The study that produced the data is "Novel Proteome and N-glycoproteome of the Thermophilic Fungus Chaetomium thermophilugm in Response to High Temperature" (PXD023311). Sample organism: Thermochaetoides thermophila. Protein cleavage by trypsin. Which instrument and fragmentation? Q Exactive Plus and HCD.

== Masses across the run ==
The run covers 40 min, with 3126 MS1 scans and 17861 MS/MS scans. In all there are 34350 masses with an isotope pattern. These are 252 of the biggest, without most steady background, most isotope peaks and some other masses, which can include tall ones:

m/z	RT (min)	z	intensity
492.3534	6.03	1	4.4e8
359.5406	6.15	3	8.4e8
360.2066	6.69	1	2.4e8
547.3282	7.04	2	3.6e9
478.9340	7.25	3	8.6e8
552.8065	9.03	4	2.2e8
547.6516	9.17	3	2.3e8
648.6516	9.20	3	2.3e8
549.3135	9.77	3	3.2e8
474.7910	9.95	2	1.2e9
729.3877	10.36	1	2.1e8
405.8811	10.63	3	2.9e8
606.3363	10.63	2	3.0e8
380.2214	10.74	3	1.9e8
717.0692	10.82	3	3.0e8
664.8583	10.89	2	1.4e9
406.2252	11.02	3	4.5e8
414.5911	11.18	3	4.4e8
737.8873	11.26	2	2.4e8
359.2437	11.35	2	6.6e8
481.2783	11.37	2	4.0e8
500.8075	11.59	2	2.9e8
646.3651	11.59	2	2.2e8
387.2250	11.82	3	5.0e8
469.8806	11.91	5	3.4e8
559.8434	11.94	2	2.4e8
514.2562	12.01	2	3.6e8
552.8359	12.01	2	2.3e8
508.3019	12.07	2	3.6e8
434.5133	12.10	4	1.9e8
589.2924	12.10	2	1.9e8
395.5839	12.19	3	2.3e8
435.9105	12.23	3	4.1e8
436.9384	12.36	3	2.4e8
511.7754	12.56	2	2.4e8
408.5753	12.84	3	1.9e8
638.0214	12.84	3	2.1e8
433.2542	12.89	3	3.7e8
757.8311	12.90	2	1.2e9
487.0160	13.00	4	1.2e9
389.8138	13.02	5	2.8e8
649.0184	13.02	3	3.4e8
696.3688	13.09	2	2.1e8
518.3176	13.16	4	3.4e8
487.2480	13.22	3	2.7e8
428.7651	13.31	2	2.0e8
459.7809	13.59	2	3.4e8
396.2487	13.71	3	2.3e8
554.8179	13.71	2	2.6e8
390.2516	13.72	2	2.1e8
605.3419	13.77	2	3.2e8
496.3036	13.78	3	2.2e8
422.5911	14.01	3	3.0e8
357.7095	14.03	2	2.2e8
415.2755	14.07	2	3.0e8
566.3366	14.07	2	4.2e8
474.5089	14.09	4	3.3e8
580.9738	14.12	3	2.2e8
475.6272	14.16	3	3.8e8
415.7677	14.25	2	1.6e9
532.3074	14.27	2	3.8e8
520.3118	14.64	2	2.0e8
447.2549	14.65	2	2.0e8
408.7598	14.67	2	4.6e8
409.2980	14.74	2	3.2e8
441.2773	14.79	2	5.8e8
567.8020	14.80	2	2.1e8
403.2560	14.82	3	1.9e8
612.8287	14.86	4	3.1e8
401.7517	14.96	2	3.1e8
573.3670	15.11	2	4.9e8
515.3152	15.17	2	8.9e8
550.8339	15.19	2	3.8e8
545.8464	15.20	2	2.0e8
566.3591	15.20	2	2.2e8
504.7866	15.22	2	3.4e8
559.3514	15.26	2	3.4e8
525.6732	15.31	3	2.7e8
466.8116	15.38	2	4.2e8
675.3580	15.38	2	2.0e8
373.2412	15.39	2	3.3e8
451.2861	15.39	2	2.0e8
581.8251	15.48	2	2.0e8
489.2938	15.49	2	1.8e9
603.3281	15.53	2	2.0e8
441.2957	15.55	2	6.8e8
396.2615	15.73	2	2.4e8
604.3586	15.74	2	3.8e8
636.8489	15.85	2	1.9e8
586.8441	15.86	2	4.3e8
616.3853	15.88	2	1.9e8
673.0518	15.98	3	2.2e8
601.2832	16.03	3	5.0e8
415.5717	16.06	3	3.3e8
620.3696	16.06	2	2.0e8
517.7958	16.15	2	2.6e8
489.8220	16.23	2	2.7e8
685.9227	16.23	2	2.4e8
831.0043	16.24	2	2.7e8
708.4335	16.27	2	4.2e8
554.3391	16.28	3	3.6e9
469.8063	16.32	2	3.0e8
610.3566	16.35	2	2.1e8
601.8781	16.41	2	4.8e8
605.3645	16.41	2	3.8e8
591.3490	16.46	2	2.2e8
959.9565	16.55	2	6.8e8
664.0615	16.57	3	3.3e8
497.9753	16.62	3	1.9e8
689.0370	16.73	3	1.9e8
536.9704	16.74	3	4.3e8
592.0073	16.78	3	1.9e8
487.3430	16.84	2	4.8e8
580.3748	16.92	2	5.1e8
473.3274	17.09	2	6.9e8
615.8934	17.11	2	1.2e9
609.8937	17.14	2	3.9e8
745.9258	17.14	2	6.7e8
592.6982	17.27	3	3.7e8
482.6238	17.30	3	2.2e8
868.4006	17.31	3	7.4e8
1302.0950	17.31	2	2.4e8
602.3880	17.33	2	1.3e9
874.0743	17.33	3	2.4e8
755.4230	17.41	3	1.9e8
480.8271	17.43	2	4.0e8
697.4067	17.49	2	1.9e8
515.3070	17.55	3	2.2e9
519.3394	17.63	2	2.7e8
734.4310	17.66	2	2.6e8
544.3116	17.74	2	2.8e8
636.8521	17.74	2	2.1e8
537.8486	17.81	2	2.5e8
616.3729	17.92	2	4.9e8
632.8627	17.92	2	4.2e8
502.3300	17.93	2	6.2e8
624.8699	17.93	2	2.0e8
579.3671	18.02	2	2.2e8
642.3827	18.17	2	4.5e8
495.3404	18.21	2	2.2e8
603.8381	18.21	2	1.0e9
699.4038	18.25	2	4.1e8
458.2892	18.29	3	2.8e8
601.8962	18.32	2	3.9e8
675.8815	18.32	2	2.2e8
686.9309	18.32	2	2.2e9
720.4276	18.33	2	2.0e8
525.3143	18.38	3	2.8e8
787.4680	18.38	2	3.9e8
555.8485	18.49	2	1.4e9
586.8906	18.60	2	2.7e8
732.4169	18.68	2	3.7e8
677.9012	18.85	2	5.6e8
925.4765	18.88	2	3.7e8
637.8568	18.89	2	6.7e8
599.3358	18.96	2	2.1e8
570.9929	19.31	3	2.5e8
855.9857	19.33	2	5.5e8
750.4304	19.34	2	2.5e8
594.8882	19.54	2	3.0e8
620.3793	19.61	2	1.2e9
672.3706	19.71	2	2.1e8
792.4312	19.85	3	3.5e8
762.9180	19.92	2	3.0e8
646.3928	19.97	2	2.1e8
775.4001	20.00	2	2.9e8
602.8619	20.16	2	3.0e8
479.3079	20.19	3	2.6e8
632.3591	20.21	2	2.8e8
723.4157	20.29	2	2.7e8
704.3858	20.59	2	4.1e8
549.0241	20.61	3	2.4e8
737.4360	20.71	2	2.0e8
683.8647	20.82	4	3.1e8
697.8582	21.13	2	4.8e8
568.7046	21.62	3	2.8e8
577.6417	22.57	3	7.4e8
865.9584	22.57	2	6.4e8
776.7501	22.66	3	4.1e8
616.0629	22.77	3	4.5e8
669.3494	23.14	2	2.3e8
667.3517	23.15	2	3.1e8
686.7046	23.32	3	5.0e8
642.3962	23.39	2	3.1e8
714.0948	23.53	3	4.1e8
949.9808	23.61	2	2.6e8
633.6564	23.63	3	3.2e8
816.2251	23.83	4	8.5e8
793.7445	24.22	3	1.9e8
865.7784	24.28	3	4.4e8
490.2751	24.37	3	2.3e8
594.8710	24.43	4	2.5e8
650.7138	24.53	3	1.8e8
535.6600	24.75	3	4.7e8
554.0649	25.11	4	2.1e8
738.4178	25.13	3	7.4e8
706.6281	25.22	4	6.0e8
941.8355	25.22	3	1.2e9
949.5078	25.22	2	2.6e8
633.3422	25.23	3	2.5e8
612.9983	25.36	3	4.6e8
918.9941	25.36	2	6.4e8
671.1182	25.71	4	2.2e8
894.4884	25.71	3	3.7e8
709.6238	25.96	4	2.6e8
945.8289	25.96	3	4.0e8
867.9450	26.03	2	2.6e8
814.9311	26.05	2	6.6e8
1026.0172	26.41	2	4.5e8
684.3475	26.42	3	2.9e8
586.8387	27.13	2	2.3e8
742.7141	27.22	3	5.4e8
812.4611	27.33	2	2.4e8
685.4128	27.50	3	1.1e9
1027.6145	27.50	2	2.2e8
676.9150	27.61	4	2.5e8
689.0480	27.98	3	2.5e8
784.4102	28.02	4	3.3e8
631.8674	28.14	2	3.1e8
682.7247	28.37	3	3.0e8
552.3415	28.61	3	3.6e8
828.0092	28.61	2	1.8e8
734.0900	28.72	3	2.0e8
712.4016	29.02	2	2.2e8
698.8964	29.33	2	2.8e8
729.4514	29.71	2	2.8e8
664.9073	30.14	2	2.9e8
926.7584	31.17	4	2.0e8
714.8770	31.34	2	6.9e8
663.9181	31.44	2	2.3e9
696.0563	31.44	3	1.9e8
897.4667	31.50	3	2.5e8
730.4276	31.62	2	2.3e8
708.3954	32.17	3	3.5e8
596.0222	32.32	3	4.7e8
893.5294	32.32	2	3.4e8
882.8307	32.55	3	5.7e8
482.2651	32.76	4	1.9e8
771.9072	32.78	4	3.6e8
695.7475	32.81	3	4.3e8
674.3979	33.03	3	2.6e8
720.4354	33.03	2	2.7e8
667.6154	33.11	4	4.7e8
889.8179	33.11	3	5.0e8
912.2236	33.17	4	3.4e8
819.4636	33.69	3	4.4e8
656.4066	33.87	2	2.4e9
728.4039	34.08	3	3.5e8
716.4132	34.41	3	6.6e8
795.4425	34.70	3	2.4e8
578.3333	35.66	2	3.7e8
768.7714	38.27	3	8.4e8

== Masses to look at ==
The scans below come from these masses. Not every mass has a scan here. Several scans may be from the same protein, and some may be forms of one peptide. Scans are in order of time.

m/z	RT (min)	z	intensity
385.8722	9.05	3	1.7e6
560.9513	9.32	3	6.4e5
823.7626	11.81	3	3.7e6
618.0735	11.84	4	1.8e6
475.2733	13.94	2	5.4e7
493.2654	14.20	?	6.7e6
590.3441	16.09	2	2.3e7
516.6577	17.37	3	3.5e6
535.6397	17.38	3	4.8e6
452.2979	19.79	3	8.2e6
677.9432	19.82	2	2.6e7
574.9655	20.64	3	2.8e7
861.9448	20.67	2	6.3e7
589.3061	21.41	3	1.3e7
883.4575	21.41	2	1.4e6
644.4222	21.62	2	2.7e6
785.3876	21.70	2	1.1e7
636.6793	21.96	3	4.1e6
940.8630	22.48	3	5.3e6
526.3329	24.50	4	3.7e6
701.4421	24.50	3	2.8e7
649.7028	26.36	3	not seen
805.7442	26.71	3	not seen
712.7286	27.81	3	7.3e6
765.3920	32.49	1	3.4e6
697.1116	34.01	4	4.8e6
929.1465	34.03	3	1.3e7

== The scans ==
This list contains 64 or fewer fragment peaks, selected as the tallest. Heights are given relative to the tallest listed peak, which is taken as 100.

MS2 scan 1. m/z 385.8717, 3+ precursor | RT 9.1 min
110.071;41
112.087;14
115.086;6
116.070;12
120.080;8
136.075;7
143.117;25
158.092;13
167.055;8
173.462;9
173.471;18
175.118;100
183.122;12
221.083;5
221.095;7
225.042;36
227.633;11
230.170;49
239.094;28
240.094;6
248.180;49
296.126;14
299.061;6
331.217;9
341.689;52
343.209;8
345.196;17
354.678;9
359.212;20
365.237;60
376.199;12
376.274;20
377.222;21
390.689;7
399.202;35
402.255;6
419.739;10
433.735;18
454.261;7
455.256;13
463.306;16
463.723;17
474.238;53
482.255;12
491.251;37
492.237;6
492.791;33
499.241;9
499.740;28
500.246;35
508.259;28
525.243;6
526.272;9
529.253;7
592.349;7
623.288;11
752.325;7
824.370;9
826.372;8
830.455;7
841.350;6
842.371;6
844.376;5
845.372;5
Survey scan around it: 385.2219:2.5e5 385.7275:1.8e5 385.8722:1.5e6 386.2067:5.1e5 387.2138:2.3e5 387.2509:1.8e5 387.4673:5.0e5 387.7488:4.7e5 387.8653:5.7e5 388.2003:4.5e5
Fragment matches: 110.071: imm(H) | 112.087: imm(R-NH3) | 158.092: y1-NH3 | 175.118: y1 | 230.170: tag ion | 331.217: a1 | 341.689: y5 2+ | 359.212: b1 | 390.689: y6-NH3 2+ | 399.202: y6 2+ | 433.735: b5 2+ | 474.238: b2 | 491.251: b6 2+ | 508.259: y4-H2O | 526.272: y4
Proposed peptide: (tmt)-EDRHVDR
How sure: 65%
Lower-ranked matches: none in contention
Protein: Uncharacterized protein (CTHT_0011700, G0S0Y7, Chaetomium thermophilum), if the peptide is right

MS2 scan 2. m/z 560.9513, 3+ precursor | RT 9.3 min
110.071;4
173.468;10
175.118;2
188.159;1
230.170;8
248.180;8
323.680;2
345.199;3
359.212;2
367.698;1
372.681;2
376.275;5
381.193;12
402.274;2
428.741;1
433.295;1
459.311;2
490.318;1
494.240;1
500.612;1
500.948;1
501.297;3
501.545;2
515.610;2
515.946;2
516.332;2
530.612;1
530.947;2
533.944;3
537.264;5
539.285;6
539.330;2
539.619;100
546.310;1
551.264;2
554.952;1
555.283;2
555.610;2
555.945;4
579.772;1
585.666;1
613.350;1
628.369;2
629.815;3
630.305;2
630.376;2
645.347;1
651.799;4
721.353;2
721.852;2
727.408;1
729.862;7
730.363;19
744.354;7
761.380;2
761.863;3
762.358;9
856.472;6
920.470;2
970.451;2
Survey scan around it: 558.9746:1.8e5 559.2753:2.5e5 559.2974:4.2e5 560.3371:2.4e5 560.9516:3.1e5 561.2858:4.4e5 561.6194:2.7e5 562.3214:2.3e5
Fragment matches: 230.170: tag ion | 323.680: b3 2+ | 359.212: b1 | 372.681: b4-NH3 2+ | 376.275: y1 | 381.193: b4 2+ | 459.311: y2-CH4SO | 494.240: b6 2+ | 516.332: y3-CH4SO | 539.619: parent-CH4SO 3+ | 551.264: b7 2+ | 554.952: parent-H2O 3+ | 555.283: parent-H2O 3+ iso1 | 579.772: b8 2+ | 630.376: y4-CH4SO | 744.354: b4-NH3 | 761.380: b4 | 856.472: y6-CH4SO | 920.470: y6 | 970.451: b6-NH3
Proposed peptide: (tmt)-EMRDPENGM(ox)K(tmt)
How sure: 90%
Lower-ranked matches: none in contention
Protein: Glutamine synthetase (CTHT_0003770, G0RZQ2, Chaetomium thermophilum)

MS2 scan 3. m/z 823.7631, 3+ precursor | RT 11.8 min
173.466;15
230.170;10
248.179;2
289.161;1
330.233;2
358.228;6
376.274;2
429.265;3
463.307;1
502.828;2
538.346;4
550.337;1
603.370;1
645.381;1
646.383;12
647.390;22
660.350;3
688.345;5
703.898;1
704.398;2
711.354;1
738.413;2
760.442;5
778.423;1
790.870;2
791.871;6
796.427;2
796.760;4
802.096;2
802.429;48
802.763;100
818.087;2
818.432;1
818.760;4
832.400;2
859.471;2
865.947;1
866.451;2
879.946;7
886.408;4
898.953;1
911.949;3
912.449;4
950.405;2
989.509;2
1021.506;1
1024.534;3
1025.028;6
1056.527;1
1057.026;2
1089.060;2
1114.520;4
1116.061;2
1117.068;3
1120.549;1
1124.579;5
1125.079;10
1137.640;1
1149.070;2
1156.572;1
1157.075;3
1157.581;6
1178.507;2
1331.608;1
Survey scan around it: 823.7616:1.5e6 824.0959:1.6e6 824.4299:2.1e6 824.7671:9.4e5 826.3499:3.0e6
Fragment matches: 230.170: tag ion | 330.233: a1 | 358.228: b1 | 376.274: y1 | 429.265: b2 | 463.307: y2 | 502.828: y5 2+ | 538.346: y6 2+ | 550.337: y3 | 646.383: y8 2+ | 647.390: y4 | 660.350: a5 | 688.345: b5 | 703.898: y9 2+ | 704.398: y9 2+ iso1 | 760.442: y10 2+ | 802.429: parent-CH4SO 3+ | 802.763: parent-CH4SO 3+ iso1 | 818.087: parent-NH3 3+ | 886.408: b7-CH4SO | 911.949: b13 2+ | 912.449: b13 2+ iso1 | 950.405: b7 | 1024.534: y16-CH4SO 2+ | 1025.028: y16-CH4SO 2+ iso1 | 1056.527: y16 2+ | 1057.026: y16 2+ iso1 | 1114.520: b9-CH4SO | 1178.507: b9
Proposed peptide: (tmt)-QAGSDM(ox)DIDSEAK(tmt)PSSK(tmt)
How sure: 99%
Lower-ranked matches: none in contention
Protein: 26S proteasome regulatory subunit-like protein (CTHT_0016490, G0S2A0, Chaetomium thermophilum)

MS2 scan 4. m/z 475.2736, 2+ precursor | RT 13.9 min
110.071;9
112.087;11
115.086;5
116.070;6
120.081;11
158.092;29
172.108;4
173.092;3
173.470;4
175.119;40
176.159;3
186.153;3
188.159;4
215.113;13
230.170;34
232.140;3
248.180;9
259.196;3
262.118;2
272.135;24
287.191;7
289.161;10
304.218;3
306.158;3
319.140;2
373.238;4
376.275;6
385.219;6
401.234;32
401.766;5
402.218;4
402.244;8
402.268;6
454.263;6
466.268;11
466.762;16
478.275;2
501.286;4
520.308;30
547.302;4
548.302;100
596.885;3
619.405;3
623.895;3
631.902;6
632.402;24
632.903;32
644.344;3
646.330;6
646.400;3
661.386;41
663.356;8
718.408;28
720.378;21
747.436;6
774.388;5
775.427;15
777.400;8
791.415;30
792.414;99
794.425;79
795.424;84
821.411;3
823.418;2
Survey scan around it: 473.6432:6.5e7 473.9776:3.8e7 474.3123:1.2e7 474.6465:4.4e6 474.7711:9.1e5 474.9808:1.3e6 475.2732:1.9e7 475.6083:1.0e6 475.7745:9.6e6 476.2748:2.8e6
Fragment matches: 112.087: imm(R-NH3) | 120.081: imm(F) | 158.092: y1-NH3 | 175.119: y1 | 215.113: y2-NH3 | 230.170: tag ion | 232.140: y2 | 259.196: a1 | 262.118: internal-NF | 272.135: y3-NH3 | 287.191: b1 | 289.161: y3 | 373.238: a2 | 385.219: y4-NH3 | 401.234: b2 | 402.244: y4 | 466.268: parent-H2O 2+ | 466.762: parent-NH3 2+ | 520.308: a3 | 548.302: b3 | 646.330: y6-NH3 | 661.386: b4 | 663.356: y6 | 718.408: b5 | 747.436: a6 | 775.427: b6
Proposed peptide: (tmt)-GNFIGGR
How sure: 99%
Lower-ranked matches: none in contention
Protein: 5-methyltetrahydropteroyltriglutamate-homocysteine S-methyltransferase-like protein (CTHT_0007760, G0RYS8, Chaetomium thermophilum)

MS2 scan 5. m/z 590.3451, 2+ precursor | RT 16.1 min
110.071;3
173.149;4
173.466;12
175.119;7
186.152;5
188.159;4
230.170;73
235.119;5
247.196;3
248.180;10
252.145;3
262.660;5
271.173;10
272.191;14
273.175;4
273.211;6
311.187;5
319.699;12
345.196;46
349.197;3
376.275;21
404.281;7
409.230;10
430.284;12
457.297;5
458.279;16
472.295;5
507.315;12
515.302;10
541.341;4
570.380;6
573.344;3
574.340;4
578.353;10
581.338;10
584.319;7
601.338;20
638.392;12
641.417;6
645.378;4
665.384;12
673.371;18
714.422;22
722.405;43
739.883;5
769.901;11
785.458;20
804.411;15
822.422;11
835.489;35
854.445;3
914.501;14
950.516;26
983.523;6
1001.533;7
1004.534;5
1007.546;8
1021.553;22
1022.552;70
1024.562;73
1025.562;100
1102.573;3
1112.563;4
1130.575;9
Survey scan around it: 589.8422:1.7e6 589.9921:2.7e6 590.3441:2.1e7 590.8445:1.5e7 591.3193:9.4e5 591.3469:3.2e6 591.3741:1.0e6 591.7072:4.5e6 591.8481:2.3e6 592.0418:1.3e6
Fragment matches: 230.170: tag ion | 345.196: b1 | 376.275: y1 | 430.284: a2 | 458.279: b2 | 507.315: y2 | 515.302: b3 | 578.353: y3 | 581.338: parent-H2O 2+ | 584.319: b4-H2O | 645.378: a5 | 665.384: y4 | 673.371: b5 | 722.405: y5 | 804.411: b6 | 835.489: y6
Proposed peptide: (tmt)-DIGSAMK(tmt)
How sure: 99%
Lower-ranked matches: none in contention
Protein: Carbamoyl phosphate synthase arginine-specific large chain, mitochondrial (CTHT_0009410, G0S0B3, Chaetomium thermophilum)

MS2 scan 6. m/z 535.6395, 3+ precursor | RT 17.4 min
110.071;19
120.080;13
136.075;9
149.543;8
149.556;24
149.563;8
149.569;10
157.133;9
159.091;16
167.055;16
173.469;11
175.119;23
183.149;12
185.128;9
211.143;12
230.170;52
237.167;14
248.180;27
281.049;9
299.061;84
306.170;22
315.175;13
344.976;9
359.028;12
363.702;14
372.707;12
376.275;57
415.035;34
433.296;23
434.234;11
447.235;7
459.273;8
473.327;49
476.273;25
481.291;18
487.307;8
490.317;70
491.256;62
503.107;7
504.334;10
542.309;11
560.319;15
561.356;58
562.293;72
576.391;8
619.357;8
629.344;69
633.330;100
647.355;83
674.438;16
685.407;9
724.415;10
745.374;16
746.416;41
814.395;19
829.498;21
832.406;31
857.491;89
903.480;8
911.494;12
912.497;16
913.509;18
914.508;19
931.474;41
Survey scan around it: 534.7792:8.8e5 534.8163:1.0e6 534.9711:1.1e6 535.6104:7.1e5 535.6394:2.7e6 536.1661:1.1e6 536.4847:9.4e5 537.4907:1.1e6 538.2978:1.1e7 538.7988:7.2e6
Fragment matches: 230.170: tag ion | 376.275: y1 | 433.296: y2 | 476.273: b2 | 490.317: y3 | 561.356: y4 | 674.438: y5 | 745.374: b5 | 814.395: b6-H2O | 832.406: b6 | 903.480: a7 | 931.474: b7
Proposed peptide: (tmt)-VM(ox)PGDSVIAGGK(tmt)
How sure: 99%
Lower-ranked matches: none in contention
Protein: 5-methyltetrahydropteroyltriglutamate-homocysteine S-methyltransferase-like protein (CTHT_0007760, G0RYS8, Chaetomium thermophilum)
Likely co-fragmented peptide: (tmt)-AGTTSPLLAAGTSAR, 3+, precursor 534.97. Ions: 175.119: y1 | 434.234: y4 | 459.273: b3 | 491.256: y5 | 560.319: b4 | 562.293: y6 | 633.330: y7 | 647.355: b5 | 746.416: y8 | 857.491: b7

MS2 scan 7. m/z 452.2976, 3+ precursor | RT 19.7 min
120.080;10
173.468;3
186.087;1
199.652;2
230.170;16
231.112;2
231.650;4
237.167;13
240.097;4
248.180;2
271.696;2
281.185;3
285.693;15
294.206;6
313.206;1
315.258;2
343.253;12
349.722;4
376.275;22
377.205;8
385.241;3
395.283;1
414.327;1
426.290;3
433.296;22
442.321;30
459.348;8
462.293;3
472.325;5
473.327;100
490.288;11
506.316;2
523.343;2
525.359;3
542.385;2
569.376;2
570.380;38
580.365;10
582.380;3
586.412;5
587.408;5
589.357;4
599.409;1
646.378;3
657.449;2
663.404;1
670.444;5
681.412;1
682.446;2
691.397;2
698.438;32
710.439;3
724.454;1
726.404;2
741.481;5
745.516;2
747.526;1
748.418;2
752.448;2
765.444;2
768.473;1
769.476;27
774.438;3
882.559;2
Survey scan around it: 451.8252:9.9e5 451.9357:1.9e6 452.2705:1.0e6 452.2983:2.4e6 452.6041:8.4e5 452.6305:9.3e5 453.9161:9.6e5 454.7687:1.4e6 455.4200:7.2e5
Fragment matches: 230.170: tag ion | 237.167: y2 2+ | 315.258: a1 | 343.253: b1 | 376.275: y1 | 414.327: a2 | 442.321: b2 | 473.327: y2 | 542.385: a3 | 570.380: b3 | 586.412: y3 | 657.449: y4 | 670.444: a4 | 681.412: b4-NH3 | 698.438: b4 | 741.481: a5 | 752.448: b5-NH3 | 768.473: y5-NH3 | 769.476: b5 | 882.559: b6
Proposed peptide: (tmt)-LVQQALPK(tmt)
How sure: 99%
Lower-ranked matches: none in contention
Protein: 5-methyltetrahydropteroyltriglutamate-homocysteine S-methyltransferase-like protein (CTHT_0007760, G0RYS8, Chaetomium thermophilum)

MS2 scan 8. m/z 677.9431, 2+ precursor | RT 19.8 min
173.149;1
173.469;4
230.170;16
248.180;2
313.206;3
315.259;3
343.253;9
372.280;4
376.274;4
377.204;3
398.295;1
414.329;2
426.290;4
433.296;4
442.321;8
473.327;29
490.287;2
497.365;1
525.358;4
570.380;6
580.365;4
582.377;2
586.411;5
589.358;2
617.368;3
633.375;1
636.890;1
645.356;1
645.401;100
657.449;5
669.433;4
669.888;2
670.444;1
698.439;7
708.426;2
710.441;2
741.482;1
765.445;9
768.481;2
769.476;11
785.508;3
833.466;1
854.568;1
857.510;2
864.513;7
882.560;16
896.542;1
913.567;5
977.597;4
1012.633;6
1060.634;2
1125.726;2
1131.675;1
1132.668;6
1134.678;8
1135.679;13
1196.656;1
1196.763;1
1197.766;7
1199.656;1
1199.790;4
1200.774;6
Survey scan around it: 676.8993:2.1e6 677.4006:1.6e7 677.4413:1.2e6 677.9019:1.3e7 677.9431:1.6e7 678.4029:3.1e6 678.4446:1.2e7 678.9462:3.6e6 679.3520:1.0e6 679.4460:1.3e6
Same neutral mass as scan 7, at another charge and at about the same time. Recurring here: scan 7's b3, b4, b5, b6, y1, y2, y3 and y4.
Fragment matches: 230.170: tag ion | 315.259: a1 | 343.253: b1 | 376.274: y1 | 414.329: a2 | 442.321: b2 | 473.327: y2 | 570.380: b3 | 586.411: y3 | 657.449: y4 | 669.433: parent-NH3 2+ | 670.444: a4 | 698.439: b4 | 741.482: a5 | 768.481: y5-NH3 | 769.476: b5 | 785.508: y5 | 854.568: a6 | 882.560: b6 | 896.542: y6-NH3 | 913.567: y6 | 1012.633: y7
Proposed peptide: (tmt)-LVQQALPK(tmt)
How sure: 99%
Lower-ranked matches: none in contention
Protein: 5-methyltetrahydropteroyltriglutamate-homocysteine S-methyltransferase-like protein (CTHT_0007760, G0RYS8, Chaetomium thermophilum)
Likely co-fragmented peptide: (tmt)-M(ox)IVGQFGK(tmt), 2+, precursor 677.40. Ions: 433.296: y2 | 490.287: b2 | 580.365: y3 | 589.358: b3 | 708.426: y4 | 765.445: y5 | 864.513: y6 | 977.597: y7

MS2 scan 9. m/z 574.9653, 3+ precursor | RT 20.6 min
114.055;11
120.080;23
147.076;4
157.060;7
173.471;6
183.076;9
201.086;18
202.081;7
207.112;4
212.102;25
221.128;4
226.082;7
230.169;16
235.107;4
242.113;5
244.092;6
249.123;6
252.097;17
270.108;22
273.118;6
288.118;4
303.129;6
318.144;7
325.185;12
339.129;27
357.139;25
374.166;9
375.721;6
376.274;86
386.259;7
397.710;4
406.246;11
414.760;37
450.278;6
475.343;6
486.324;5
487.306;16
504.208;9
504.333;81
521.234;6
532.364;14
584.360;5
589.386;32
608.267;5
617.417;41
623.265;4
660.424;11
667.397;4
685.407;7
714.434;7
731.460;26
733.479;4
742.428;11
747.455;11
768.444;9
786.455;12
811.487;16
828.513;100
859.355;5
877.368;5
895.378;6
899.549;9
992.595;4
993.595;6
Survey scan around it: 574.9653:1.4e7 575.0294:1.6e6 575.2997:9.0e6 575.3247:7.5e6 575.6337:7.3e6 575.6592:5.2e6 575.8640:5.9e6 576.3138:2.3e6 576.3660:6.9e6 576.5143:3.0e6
Fragment matches: 114.055: b1 | 120.080: imm(F) | 183.076: b2-H2O | 201.086: b2 | 202.081: internal-SN | 207.112: internal-SF-CO | 212.102: internal-PN | 221.128: internal-FT-CO | 230.169: tag ion | 235.107: internal-SF | 249.123: internal-FT | 270.108: b3-H2O | 273.118: internal-SNA | 288.118: b3 | 303.129: internal-TSN | 325.185: internal-PNL | 357.139: b4-H2O | 374.166: internal-TSNA | 376.274: y1 | 406.246: y5-NH3 2+ | 414.760: y5 2+ | 450.278: y6 2+ | 486.324: y2-H2O | 487.306: y2-NH3 | 504.208: b5-H2O | 504.333: y2 | 617.417: y3 | 623.265: b6 | 714.434: y4-NH3 | 731.460: y4 | 811.487: y5-NH3 | 828.513: y5 | 877.368: b9-H2O | 895.378: b9 | 899.549: y6
Proposed peptide: (ac)-ASSSFTSNAPNLQK(tmt)
How sure: 99%
Lower-ranked matches: none in contention
Protein: Glutamine synthetase (CTHT_0003770, G0RZQ2, Chaetomium thermophilum)

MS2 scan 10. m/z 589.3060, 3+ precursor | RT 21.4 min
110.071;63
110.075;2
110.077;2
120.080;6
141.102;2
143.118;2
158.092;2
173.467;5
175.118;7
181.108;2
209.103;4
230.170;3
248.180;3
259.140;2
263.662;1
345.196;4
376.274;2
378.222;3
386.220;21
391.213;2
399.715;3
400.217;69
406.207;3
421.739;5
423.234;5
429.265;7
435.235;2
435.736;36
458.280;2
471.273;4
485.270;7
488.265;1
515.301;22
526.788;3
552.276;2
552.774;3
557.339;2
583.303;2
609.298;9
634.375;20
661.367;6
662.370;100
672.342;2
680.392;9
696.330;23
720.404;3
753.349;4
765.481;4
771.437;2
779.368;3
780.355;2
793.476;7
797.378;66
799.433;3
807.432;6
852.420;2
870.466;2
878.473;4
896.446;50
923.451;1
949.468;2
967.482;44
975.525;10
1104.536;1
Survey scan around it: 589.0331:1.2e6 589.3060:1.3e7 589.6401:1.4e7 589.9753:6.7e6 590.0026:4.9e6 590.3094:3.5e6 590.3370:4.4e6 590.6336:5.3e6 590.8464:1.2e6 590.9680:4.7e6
Fragment matches: 110.071: imm(H) | 120.080: imm(F) | 158.092: y1-NH3 | 175.118: y1 | 181.108: internal-HA-CO | 209.103: internal-HA | 230.170: tag ion | 259.140: y2-NH3 | 345.196: b1 | 391.213: b5-H2O 2+ | 400.217: b5 2+ | 406.207: y3-NH3 | 423.234: y3 | 435.736: b6 2+ | 458.280: b2 | 485.270: b7 2+ | 515.301: b3 | 526.788: b8-H2O 2+ | 552.276: y4 | 552.774: y10 2+ | 583.303: parent-H2O 3+ | 609.298: y5 | 634.375: a4 | 662.370: b4 | 672.342: b11 2+ | 696.330: y6 | 771.437: a5 | 779.368: y7-H2O | 780.355: y7-NH3 | 797.378: y7 | 799.433: b5 | 870.466: b6 | 896.446: y8 | 949.468: y9-H2O | 967.482: y9 | 1104.536: y10
Proposed peptide: (tmt)-DLGFHAVTSGEFTR
How sure: 99%
Lower-ranked matches: none in contention
Protein: 5-methyltetrahydropteroyltriglutamate-homocysteine S-methyltransferase-like protein (CTHT_0007760, G0RYS8, Chaetomium thermophilum)

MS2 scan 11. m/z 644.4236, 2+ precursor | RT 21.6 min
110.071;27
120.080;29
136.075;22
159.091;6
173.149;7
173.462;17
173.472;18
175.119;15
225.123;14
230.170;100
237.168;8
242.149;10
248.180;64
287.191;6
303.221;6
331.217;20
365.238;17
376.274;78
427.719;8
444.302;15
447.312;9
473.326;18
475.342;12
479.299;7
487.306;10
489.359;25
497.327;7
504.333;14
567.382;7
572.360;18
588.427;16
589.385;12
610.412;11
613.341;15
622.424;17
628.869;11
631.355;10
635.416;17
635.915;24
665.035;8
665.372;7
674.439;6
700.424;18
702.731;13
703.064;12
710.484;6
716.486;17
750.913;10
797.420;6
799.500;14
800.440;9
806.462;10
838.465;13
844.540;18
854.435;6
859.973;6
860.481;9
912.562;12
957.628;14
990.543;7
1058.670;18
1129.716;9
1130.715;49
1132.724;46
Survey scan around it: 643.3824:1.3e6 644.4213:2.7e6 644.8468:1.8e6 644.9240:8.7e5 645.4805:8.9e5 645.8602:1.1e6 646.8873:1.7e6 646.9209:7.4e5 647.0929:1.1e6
Fragment matches: 230.170: tag ion | 303.221: a1 | 331.217: b1 | 376.274: y1 | 444.302: b2 | 489.359: y2 | 572.360: b3 | 588.427: y3 | 635.416: parent-H2O 2+ | 635.915: parent-NH3 2+ | 700.424: b4 | 716.486: y4 | 844.540: y5 | 912.562: b6 | 957.628: y6
Proposed peptide: (tmt)-TLQQVLK(tmt)
How sure: 99%
Lower-ranked matches: none in contention
Protein: dual-specificity kinase (CTHT_0051340, G0SDD0, Chaetomium thermophilum)

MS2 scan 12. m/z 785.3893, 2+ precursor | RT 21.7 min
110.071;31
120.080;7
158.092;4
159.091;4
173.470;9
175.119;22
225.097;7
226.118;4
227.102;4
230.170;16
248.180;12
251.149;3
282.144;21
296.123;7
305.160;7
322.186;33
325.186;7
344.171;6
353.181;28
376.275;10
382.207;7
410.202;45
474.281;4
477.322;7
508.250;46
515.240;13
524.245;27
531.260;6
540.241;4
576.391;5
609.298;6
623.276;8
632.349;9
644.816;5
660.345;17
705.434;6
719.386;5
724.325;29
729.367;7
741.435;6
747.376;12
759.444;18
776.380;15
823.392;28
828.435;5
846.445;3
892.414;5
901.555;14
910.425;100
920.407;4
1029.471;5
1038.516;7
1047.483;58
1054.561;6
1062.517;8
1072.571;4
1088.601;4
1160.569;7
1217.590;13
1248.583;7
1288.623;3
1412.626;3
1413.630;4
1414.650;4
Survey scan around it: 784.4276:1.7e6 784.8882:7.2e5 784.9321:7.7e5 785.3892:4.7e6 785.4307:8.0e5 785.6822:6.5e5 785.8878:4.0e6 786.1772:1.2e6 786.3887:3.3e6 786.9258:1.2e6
Fragment matches: none made
Proposed peptide: unassigned

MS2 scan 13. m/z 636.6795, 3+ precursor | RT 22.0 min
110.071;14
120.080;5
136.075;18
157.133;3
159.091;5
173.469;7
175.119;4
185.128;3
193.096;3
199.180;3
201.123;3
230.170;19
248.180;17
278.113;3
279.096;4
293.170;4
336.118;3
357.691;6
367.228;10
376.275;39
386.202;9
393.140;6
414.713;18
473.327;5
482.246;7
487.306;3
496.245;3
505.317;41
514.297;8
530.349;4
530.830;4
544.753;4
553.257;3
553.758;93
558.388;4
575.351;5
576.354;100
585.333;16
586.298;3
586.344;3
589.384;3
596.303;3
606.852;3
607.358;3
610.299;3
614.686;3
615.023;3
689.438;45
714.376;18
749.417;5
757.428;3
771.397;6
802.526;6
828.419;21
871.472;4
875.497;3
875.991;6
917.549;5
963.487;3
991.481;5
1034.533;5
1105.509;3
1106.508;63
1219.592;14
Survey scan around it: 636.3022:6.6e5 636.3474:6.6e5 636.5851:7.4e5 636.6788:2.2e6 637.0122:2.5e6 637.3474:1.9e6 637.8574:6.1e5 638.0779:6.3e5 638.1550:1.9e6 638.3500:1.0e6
Fragment matches: 110.071: imm(H) | 120.080: imm(F) | 136.075: imm(Y) | 157.133: internal-IA-CO | 185.128: internal-IA | 230.170: tag ion | 278.113: internal-GGY | 279.096: internal-YD | 293.170: b3 2+ | 336.118: internal-GYD | 357.691: b4 2+ | 367.228: b1 | 376.275: y1 | 386.202: b5 2+ | 393.140: internal-GGYD | 414.713: b6 2+ | 487.306: y2-H2O | 496.245: b7 2+ | 505.317: y2 | 514.297: b2 | 544.753: b8-H2O 2+ | 553.758: b8 2+ | 576.354: y3 | 585.333: b3 | 610.299: b9 2+ | 689.438: y4 | 714.376: b4 | 771.397: b5 | 802.526: y5 | 828.419: b6 | 917.549: y6 | 963.487: a7 | 991.481: b7 | 1106.508: b8 | 1219.592: b9
Proposed peptide: (tmt)-HFAEGGYDIIAEK(tmt)
How sure: 99%
Lower-ranked matches: none in contention
Protein: 5-methyltetrahydropteroyltriglutamate-homocysteine S-methyltransferase-like protein (CTHT_0007760, G0RYS8, Chaetomium thermophilum)

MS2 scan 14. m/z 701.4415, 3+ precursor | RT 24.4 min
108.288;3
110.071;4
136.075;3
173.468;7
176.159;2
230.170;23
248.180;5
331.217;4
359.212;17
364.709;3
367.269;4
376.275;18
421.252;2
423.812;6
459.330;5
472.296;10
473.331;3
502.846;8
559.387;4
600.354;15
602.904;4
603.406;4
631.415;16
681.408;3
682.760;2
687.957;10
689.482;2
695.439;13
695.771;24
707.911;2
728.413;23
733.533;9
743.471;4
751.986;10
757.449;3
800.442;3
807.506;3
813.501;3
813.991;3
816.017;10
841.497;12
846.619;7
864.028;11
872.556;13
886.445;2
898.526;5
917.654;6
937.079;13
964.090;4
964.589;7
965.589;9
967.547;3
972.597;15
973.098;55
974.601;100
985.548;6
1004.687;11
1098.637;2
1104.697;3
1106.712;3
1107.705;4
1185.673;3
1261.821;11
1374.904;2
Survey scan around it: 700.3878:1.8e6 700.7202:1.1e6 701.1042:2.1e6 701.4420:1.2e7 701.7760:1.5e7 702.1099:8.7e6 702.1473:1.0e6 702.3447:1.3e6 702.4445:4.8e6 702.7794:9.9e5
Fragment matches: 230.170: tag ion | 331.217: a1 | 359.212: b1 | 367.269: y2 2+ | 376.275: y1 | 423.812: y3 2+ | 459.330: y4 2+ | 472.296: b2 | 502.846: y5 2+ | 559.387: y6 2+ | 600.354: b3 | 602.904: y7 2+ | 603.406: y7 2+ iso1 | 631.415: y8 2+ | 687.957: y9 2+ | 695.439: parent-H2O 3+ | 695.771: parent-NH3 3+ | 728.413: b4 | 733.533: y2 | 743.471: y10-NH3 2+ | 751.986: y10 2+ | 807.506: y11-NH3 2+ | 813.501: a5 | 816.017: y11 2+ | 841.497: b5 | 846.619: y3 | 864.028: b12 2+ | 872.556: y12 2+ | 898.526: b6 | 917.654: y4 | 967.547: b7-H2O | 985.548: b7 | 1004.687: y5 | 1098.637: b8 | 1185.673: b9 | 1261.821: y8 | 1374.904: y9
Proposed peptide: (tmt)-ELQQIGSLSALK(tmt)K(tmt)
How sure: 99%
Lower-ranked matches: none in contention
Protein: Carbamoyl phosphate synthase arginine-specific large chain, mitochondrial (CTHT_0009410, G0S0B3, Chaetomium thermophilum)

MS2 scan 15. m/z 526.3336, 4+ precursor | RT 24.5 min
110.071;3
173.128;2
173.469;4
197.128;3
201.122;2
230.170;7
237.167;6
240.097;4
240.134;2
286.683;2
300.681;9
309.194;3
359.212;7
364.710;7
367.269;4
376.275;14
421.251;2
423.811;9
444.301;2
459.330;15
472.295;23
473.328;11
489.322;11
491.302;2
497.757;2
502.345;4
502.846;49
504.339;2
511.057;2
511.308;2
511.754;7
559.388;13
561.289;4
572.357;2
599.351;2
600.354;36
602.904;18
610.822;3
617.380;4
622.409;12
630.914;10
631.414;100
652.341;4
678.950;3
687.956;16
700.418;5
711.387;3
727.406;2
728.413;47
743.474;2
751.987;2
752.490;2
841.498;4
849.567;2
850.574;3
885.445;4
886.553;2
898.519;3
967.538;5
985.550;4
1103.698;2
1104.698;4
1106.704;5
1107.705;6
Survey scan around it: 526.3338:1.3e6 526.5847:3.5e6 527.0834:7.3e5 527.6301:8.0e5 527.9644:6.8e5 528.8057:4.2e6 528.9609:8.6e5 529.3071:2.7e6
Same neutral mass as scan 14, at another charge and at about the same time. The peaks in common include scan 14's y3 2+, y4 2+, y5 2+, y6 2+, y7 2+, y8 2+, y9 2+ and y10 2+.
Fragment matches: 173.128: internal-SL-CO | 201.122: internal-SL | 230.170: tag ion | 359.212: b1 | 367.269: y2 2+ | 376.275: y1 | 423.811: y3 2+ | 444.301: a2 | 459.330: y4 2+ | 472.295: b2 | 502.846: y5 2+ | 559.388: y6 2+ | 572.357: a3 | 600.354: b3 | 602.904: y7 2+ | 622.409: y8-H2O 2+ | 631.414: y8 2+ | 678.950: y9-H2O 2+ | 687.956: y9 2+ | 700.418: a4 | 711.387: b4-NH3 | 728.413: b4 | 743.474: y10-NH3 2+ | 751.987: y10 2+ | 752.490: y10 2+ iso1 | 841.498: b5 | 898.519: b6 | 967.538: b7-H2O | 985.550: b7
Proposed peptide: (tmt)-ELQQIGSLSALK(tmt)K(tmt)
How sure: 99%
Lower-ranked matches: none in contention
Protein: Carbamoyl phosphate synthase arginine-specific large chain, mitochondrial (CTHT_0009410, G0S0B3, Chaetomium thermophilum)

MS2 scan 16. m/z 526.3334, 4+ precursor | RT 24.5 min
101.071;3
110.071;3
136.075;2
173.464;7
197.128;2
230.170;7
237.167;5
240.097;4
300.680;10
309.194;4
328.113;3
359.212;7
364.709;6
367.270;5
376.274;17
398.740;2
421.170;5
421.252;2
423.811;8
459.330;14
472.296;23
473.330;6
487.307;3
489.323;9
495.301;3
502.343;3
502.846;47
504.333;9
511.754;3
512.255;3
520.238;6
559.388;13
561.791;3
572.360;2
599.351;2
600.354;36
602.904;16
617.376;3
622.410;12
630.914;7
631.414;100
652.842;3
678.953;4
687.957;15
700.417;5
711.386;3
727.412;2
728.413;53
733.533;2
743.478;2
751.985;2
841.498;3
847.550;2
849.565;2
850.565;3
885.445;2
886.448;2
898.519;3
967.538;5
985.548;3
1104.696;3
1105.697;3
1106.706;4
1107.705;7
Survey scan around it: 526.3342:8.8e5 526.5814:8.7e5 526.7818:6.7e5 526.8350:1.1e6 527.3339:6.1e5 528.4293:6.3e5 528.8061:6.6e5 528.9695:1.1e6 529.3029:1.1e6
The same precursor as scan 15 and at about the same time. Shared peaks include that scan's y3 2+, y4 2+, y5 2+, y6 2+, y7 2+, y8 2+, y9 2+ and y10 2+.
Fragment matches: 101.071: imm(Q) | 230.170: tag ion | 359.212: b1 | 367.270: y2 2+ | 376.274: y1 | 423.811: y3 2+ | 459.330: y4 2+ | 472.296: b2 | 502.846: y5 2+ | 559.388: y6 2+ | 572.360: a3 | 600.354: b3 | 602.904: y7 2+ | 622.410: y8-H2O 2+ | 631.414: y8 2+ | 678.953: y9-H2O 2+ | 687.957: y9 2+ | 700.417: a4 | 711.386: b4-NH3 | 728.413: b4 | 733.533: y2 | 743.478: y10-NH3 2+ | 751.985: y10 2+ | 841.498: b5 | 898.519: b6 | 967.538: b7-H2O | 985.548: b7
Proposed peptide: (tmt)-ELQQIGSLSALK(tmt)K(tmt)
How sure: 99%
Lower-ranked matches: none in contention
Protein: Carbamoyl phosphate synthase arginine-specific large chain, mitochondrial (CTHT_0009410, G0S0B3, Chaetomium thermophilum)

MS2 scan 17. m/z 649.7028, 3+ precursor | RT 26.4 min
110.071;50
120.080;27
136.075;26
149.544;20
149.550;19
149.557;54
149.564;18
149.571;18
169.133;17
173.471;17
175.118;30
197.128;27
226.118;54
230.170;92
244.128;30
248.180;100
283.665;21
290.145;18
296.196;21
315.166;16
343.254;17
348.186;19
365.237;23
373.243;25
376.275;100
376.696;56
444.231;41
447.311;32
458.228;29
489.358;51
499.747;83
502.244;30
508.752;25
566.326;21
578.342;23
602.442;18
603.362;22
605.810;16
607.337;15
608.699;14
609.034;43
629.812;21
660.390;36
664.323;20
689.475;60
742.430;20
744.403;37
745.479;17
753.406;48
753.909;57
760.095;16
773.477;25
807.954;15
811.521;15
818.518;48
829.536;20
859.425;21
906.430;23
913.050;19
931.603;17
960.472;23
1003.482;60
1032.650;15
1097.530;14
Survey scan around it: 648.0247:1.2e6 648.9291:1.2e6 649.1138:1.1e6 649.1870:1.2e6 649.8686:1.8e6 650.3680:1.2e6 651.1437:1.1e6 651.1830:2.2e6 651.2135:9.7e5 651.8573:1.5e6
Fragment matches: 110.071: imm(H) | 136.075: imm(Y) | 230.170: tag ion | 283.665: b4 2+ | 348.186: b5 2+ | 376.275: y1 | 376.696: b6 2+ | 458.228: b7 2+ | 489.358: y2 | 499.747: b8-H2O 2+ | 508.752: b8 2+ | 566.326: b4 | 602.442: y3 | 629.812: b10 2+ | 664.323: b11-H2O 2+ | 689.475: y4 | 818.518: y5 | 931.603: y6 | 1032.650: y7
Proposed peptide: (tmt)-AAGHEGYTLESLLK(tmt)
How sure: 99%
Lower-ranked matches: none in contention
Protein: Endoplasmic reticulum-based factor for assembly of V-ATPase-domain-containing protein (CTHT_0016740, G0S2C4, Chaetomium thermophilum)

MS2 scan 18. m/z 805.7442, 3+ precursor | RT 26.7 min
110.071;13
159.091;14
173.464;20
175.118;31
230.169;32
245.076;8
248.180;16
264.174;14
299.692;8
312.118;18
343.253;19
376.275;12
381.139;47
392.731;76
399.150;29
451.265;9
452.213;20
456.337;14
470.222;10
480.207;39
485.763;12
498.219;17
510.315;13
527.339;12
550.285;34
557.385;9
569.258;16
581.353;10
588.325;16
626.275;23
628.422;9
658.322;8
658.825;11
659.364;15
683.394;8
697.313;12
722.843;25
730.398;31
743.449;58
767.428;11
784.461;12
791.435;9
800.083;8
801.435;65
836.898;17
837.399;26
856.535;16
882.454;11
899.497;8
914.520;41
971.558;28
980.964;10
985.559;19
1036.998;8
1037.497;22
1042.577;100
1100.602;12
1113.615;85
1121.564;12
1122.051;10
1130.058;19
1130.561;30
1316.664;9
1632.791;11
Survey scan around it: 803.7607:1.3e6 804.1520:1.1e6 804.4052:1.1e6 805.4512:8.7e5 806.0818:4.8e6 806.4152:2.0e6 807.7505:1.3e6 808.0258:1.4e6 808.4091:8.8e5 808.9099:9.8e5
Fragment matches: 159.091: imm(W) | 175.118: y1 | 230.169: tag ion | 264.174: y4 2+ | 299.692: y5 2+ | 343.253: b1 | 392.731: y6 2+ | 456.337: b2 | 485.763: y8 2+ | 510.315: y4-NH3 | 527.339: y4 | 550.285: y9 2+ | 557.385: b3 | 581.353: y5-NH3 | 628.422: b4 | 658.322: y11 2+ | 658.825: y11 2+ iso1 | 722.843: y12 2+ | 743.449: b5 | 767.428: y6-NH3 | 784.461: y6 | 836.898: y14 2+ | 837.399: y14 2+ iso1 | 856.535: b6 | 882.454: y7-NH3 | 971.558: b7 | 1036.998: y18 2+ | 1100.602: b8 | 1316.664: b10
Proposed peptide: (tmt)-LLTADIDETDEADWAPVRR
How sure: 90%
Lower-ranked matches: none in contention
Protein: Nucleotide exchange factor SIL1 (CTHT_0009150, G0S087, Chaetomium thermophilum)

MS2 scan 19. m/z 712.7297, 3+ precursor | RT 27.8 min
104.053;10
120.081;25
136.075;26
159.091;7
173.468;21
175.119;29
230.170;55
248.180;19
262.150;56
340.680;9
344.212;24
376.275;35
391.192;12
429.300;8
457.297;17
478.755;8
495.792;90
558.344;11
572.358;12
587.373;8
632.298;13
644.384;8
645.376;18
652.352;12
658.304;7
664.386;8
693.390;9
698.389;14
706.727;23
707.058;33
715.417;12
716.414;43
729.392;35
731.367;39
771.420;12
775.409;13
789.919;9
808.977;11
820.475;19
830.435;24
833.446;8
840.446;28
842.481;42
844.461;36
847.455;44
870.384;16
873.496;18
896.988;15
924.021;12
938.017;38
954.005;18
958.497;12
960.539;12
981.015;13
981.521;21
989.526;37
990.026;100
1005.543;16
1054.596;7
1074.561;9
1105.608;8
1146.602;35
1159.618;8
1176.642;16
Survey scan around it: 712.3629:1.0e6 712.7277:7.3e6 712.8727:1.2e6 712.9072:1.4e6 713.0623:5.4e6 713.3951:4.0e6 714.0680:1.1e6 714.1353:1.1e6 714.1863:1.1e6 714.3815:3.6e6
Fragment matches: 104.053: imm(M) | 175.119: y1 | 230.170: tag ion | 262.150: y2 | 344.212: b1 | 391.192: y3 | 429.300: a2 | 457.297: b2 | 495.792: y6 2+ | 558.344: b3 | 645.376: b4 | 706.727: parent-H2O 3+ | 707.058: parent-NH3 3+ | 715.417: internal-DLK(tmt)E | 716.414: b5 | 789.919: y12 2+ | 808.977: b11 2+ | 840.446: y13 2+ | 847.455: b6 | 873.496: b12 2+ | 896.988: y14 2+ | 938.017: b13 2+ | 960.539: b7 | 1105.608: y7 | 1146.602: b9 | 1159.618: y8-NH3 | 1176.642: y8
Proposed peptide: (tmt)-NLTSAMIADLK(tmt)EESR
How sure: 99%
Lower-ranked matches: none in contention
Protein: Uncharacterized protein (CTHT_0011700, G0S0Y7, Chaetomium thermophilum)

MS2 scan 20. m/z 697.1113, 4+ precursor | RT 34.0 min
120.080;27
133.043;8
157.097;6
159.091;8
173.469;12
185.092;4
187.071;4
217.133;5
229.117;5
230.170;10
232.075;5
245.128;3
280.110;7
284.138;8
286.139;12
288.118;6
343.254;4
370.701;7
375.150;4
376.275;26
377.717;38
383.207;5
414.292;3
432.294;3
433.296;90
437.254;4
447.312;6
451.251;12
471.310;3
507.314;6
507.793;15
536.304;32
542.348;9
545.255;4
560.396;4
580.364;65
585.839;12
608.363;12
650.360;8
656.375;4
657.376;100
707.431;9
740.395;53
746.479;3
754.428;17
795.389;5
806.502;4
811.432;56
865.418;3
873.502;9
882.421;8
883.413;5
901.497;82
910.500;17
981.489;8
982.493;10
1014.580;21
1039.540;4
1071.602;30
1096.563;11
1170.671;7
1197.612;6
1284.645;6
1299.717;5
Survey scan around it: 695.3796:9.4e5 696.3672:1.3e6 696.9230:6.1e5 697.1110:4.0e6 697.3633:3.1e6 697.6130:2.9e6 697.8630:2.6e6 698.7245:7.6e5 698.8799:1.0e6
Fragment matches: 120.080: imm(F) | 133.043: imm(C(cam)) | 157.097: internal-GV | 187.071: internal-AD | 217.133: internal-PF-CO | 229.117: internal-VE | 230.170: tag ion | 232.075: internal-AC(cam) | 245.128: internal-PF | 286.139: internal-GVE | 288.118: internal-TGE | 343.254: b1 | 370.701: y4 2+ | 375.150: internal-STGE | 376.275: y1 | 414.292: b2 | 433.296: y2 | 471.310: b3 | 542.348: b4 | 580.364: y3 | 657.376: b5 | 740.395: y4 | 754.428: b6 | 811.432: y5 | 873.502: a7 | 901.497: b7 | 910.500: y6 | 1014.580: b8 | 1039.540: y7 | 1071.602: b9 | 1096.563: y8 | 1170.671: b10 | 1197.612: y9 | 1284.645: y10 | 1299.717: b11
Proposed peptide: (tmt)-LAGADPFLGVEMASTGEVAC(cam)FGK(tmt)
How sure: 99%
Lower-ranked matches: none in contention
Protein: Carbamoyl phosphate synthase arginine-specific large chain, mitochondrial (CTHT_0009410, G0S0B3, Chaetomium thermophilum)

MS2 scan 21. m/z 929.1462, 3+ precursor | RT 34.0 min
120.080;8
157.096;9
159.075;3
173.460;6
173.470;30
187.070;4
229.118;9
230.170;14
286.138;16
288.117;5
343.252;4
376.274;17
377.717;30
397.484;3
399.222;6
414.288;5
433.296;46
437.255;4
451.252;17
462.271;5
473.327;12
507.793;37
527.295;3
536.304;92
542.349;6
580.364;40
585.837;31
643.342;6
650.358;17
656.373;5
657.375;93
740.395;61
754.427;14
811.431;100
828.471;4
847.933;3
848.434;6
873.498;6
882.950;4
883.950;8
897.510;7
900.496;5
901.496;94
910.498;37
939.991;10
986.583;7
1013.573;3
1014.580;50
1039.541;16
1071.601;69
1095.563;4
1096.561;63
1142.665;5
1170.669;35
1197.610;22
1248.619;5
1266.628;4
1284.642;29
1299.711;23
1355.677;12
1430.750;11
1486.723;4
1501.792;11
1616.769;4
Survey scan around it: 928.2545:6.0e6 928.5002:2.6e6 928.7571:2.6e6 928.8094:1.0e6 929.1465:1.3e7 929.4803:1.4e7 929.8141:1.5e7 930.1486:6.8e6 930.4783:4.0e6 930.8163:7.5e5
The same neutral mass as scan 20, in a different charge state and at about the same time. The peaks in common include scan 20's y3, y4, y5, y6, y7, y8, y9 and y10.
Fragment matches: 120.080: imm(F) | 157.096: internal-GV | 159.075: internal-AS | 187.070: internal-AD | 229.118: internal-VE | 230.170: tag ion | 286.138: internal-GVE | 288.117: internal-TGE | 343.252: b1 | 376.274: y1 | 399.222: internal-LGVE | 414.288: b2 | 433.296: y2 | 542.349: b4 | 580.364: y3 | 643.342: internal-PFLGVE | 657.375: b5 | 740.395: y4 | 754.427: b6 | 811.431: y5 | 873.498: a7 | 901.496: b7 | 910.498: y6 | 986.583: a8 | 1014.580: b8 | 1039.541: y7 | 1071.601: b9 | 1096.561: y8 | 1170.669: b10 | 1197.610: y9 | 1266.628: y10-H2O | 1284.642: y10 | 1299.711: b11 | 1355.677: y11 | 1430.750: b12 | 1486.723: y12 | 1501.792: b13
Proposed peptide: (tmt)-LAGADPFLGVEMASTGEVAC(cam)FGK(tmt)
How sure: 99%
Lower-ranked matches: none in contention
Protein: Carbamoyl phosphate synthase arginine-specific large chain, mitochondrial (CTHT_0009410, G0S0B3, Chaetomium thermophilum)

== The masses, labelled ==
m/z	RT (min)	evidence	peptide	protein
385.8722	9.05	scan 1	(tmt)-EDRHVDR (uncertain)	Uncharacterized protein (G0S0Y7), if the peptide is right
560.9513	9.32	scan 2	(tmt)-EMRDPENGM(ox)K(tmt)	Glutamine synthetase (G0RZQ2)
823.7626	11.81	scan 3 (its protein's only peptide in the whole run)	(tmt)-QAGSDM(ox)DIDSEAK(tmt)PSSK(tmt)	26S proteasome regulatory subunit-like protein (G0S2A0) (rests on one peptide)
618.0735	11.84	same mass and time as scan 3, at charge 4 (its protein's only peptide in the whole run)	(tmt)-QAGSDM(ox)DIDSEAK(tmt)PSSK(tmt)	26S proteasome regulatory subunit-like protein (G0S2A0) (rests on one peptide)
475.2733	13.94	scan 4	(tmt)-GNFIGGR	5-methyltetrahydropteroyltriglutamate-homocysteine S-methyltransferase-like protein (G0RYS8)
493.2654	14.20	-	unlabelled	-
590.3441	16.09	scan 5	(tmt)-DIGSAMK(tmt)	Carbamoyl phosphate synthase arginine-specific large chain, mitochondrial (G0S0B3)
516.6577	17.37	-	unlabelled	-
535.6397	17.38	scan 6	(tmt)-VM(ox)PGDSVIAGGK(tmt)	5-methyltetrahydropteroyltriglutamate-homocysteine S-methyltransferase-like protein (G0RYS8)
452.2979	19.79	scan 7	(tmt)-LVQQALPK(tmt)	5-methyltetrahydropteroyltriglutamate-homocysteine S-methyltransferase-like protein (G0RYS8)
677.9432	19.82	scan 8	(tmt)-LVQQALPK(tmt)	5-methyltetrahydropteroyltriglutamate-homocysteine S-methyltransferase-like protein (G0RYS8)
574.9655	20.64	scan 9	(ac)-ASSSFTSNAPNLQK(tmt)	Glutamine synthetase (G0RZQ2)
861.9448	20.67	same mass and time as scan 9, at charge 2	(ac)-ASSSFTSNAPNLQK(tmt)	Glutamine synthetase (G0RZQ2)
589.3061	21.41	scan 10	(tmt)-DLGFHAVTSGEFTR	5-methyltetrahydropteroyltriglutamate-homocysteine S-methyltransferase-like protein (G0RYS8)
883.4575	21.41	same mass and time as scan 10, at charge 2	(tmt)-DLGFHAVTSGEFTR	5-methyltetrahydropteroyltriglutamate-homocysteine S-methyltransferase-like protein (G0RYS8)
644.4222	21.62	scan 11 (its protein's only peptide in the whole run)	(tmt)-TLQQVLK(tmt)	dual-specificity kinase (G0SDD0) (rests on one peptide)
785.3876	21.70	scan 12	unlabelled	-
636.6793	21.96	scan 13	(tmt)-HFAEGGYDIIAEK(tmt)	5-methyltetrahydropteroyltriglutamate-homocysteine S-methyltransferase-like protein (G0RYS8)
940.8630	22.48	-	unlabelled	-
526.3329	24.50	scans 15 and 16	(tmt)-ELQQIGSLSALK(tmt)K(tmt)	Carbamoyl phosphate synthase arginine-specific large chain, mitochondrial (G0S0B3)
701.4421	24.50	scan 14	(tmt)-ELQQIGSLSALK(tmt)K(tmt)	Carbamoyl phosphate synthase arginine-specific large chain, mitochondrial (G0S0B3)
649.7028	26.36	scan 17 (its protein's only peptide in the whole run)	(tmt)-AAGHEGYTLESLLK(tmt)	Endoplasmic reticulum-based factor for assembly of V-ATPase-domain-containing protein (G0S2C4) (rests on one peptide)
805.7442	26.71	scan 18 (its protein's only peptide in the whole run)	(tmt)-LLTADIDETDEADWAPVRR	Nucleotide exchange factor SIL1 (G0S087) (rests on one peptide)
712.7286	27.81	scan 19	(tmt)-NLTSAMIADLK(tmt)EESR	Uncharacterized protein (G0S0Y7)
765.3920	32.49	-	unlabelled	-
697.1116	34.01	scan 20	(tmt)-LAGADPFLGVEMASTGEVAC(cam)FGK(tmt)	Carbamoyl phosphate synthase arginine-specific large chain, mitochondrial (G0S0B3)
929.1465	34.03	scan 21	(tmt)-LAGADPFLGVEMASTGEVAC(cam)FGK(tmt)	Carbamoyl phosphate synthase arginine-specific large chain, mitochondrial (G0S0B3)

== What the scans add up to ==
- Scans 2 and 9: 2 peptides of Glutamine synthetase (CTHT_0003770, G0RZQ2, Chaetomium thermophilum). These scans cover residues 2-15 and 260-269 of its 360 residues.
- Scans 4, 6, 7, 8, 10 and 13: 5 peptides of 5-methyltetrahydropteroyltriglutamate-homocysteine S-methyltransferase-like protein (CTHT_0007760, G0RYS8, Chaetomium thermophilum). These scans cover residues 54-67, 109-120, 137-144 and 263-282 of its 401 residues.
- Scans 5, 14, 15, 16, 20 and 21: 3 peptides of Carbamoyl phosphate synthase arginine-specific large chain, mitochondrial (CTHT_0009410, G0S0B3, Chaetomium thermophilum). These scans cover residues 453-459, 549-561 and 1127-1149 of its 1314 residues.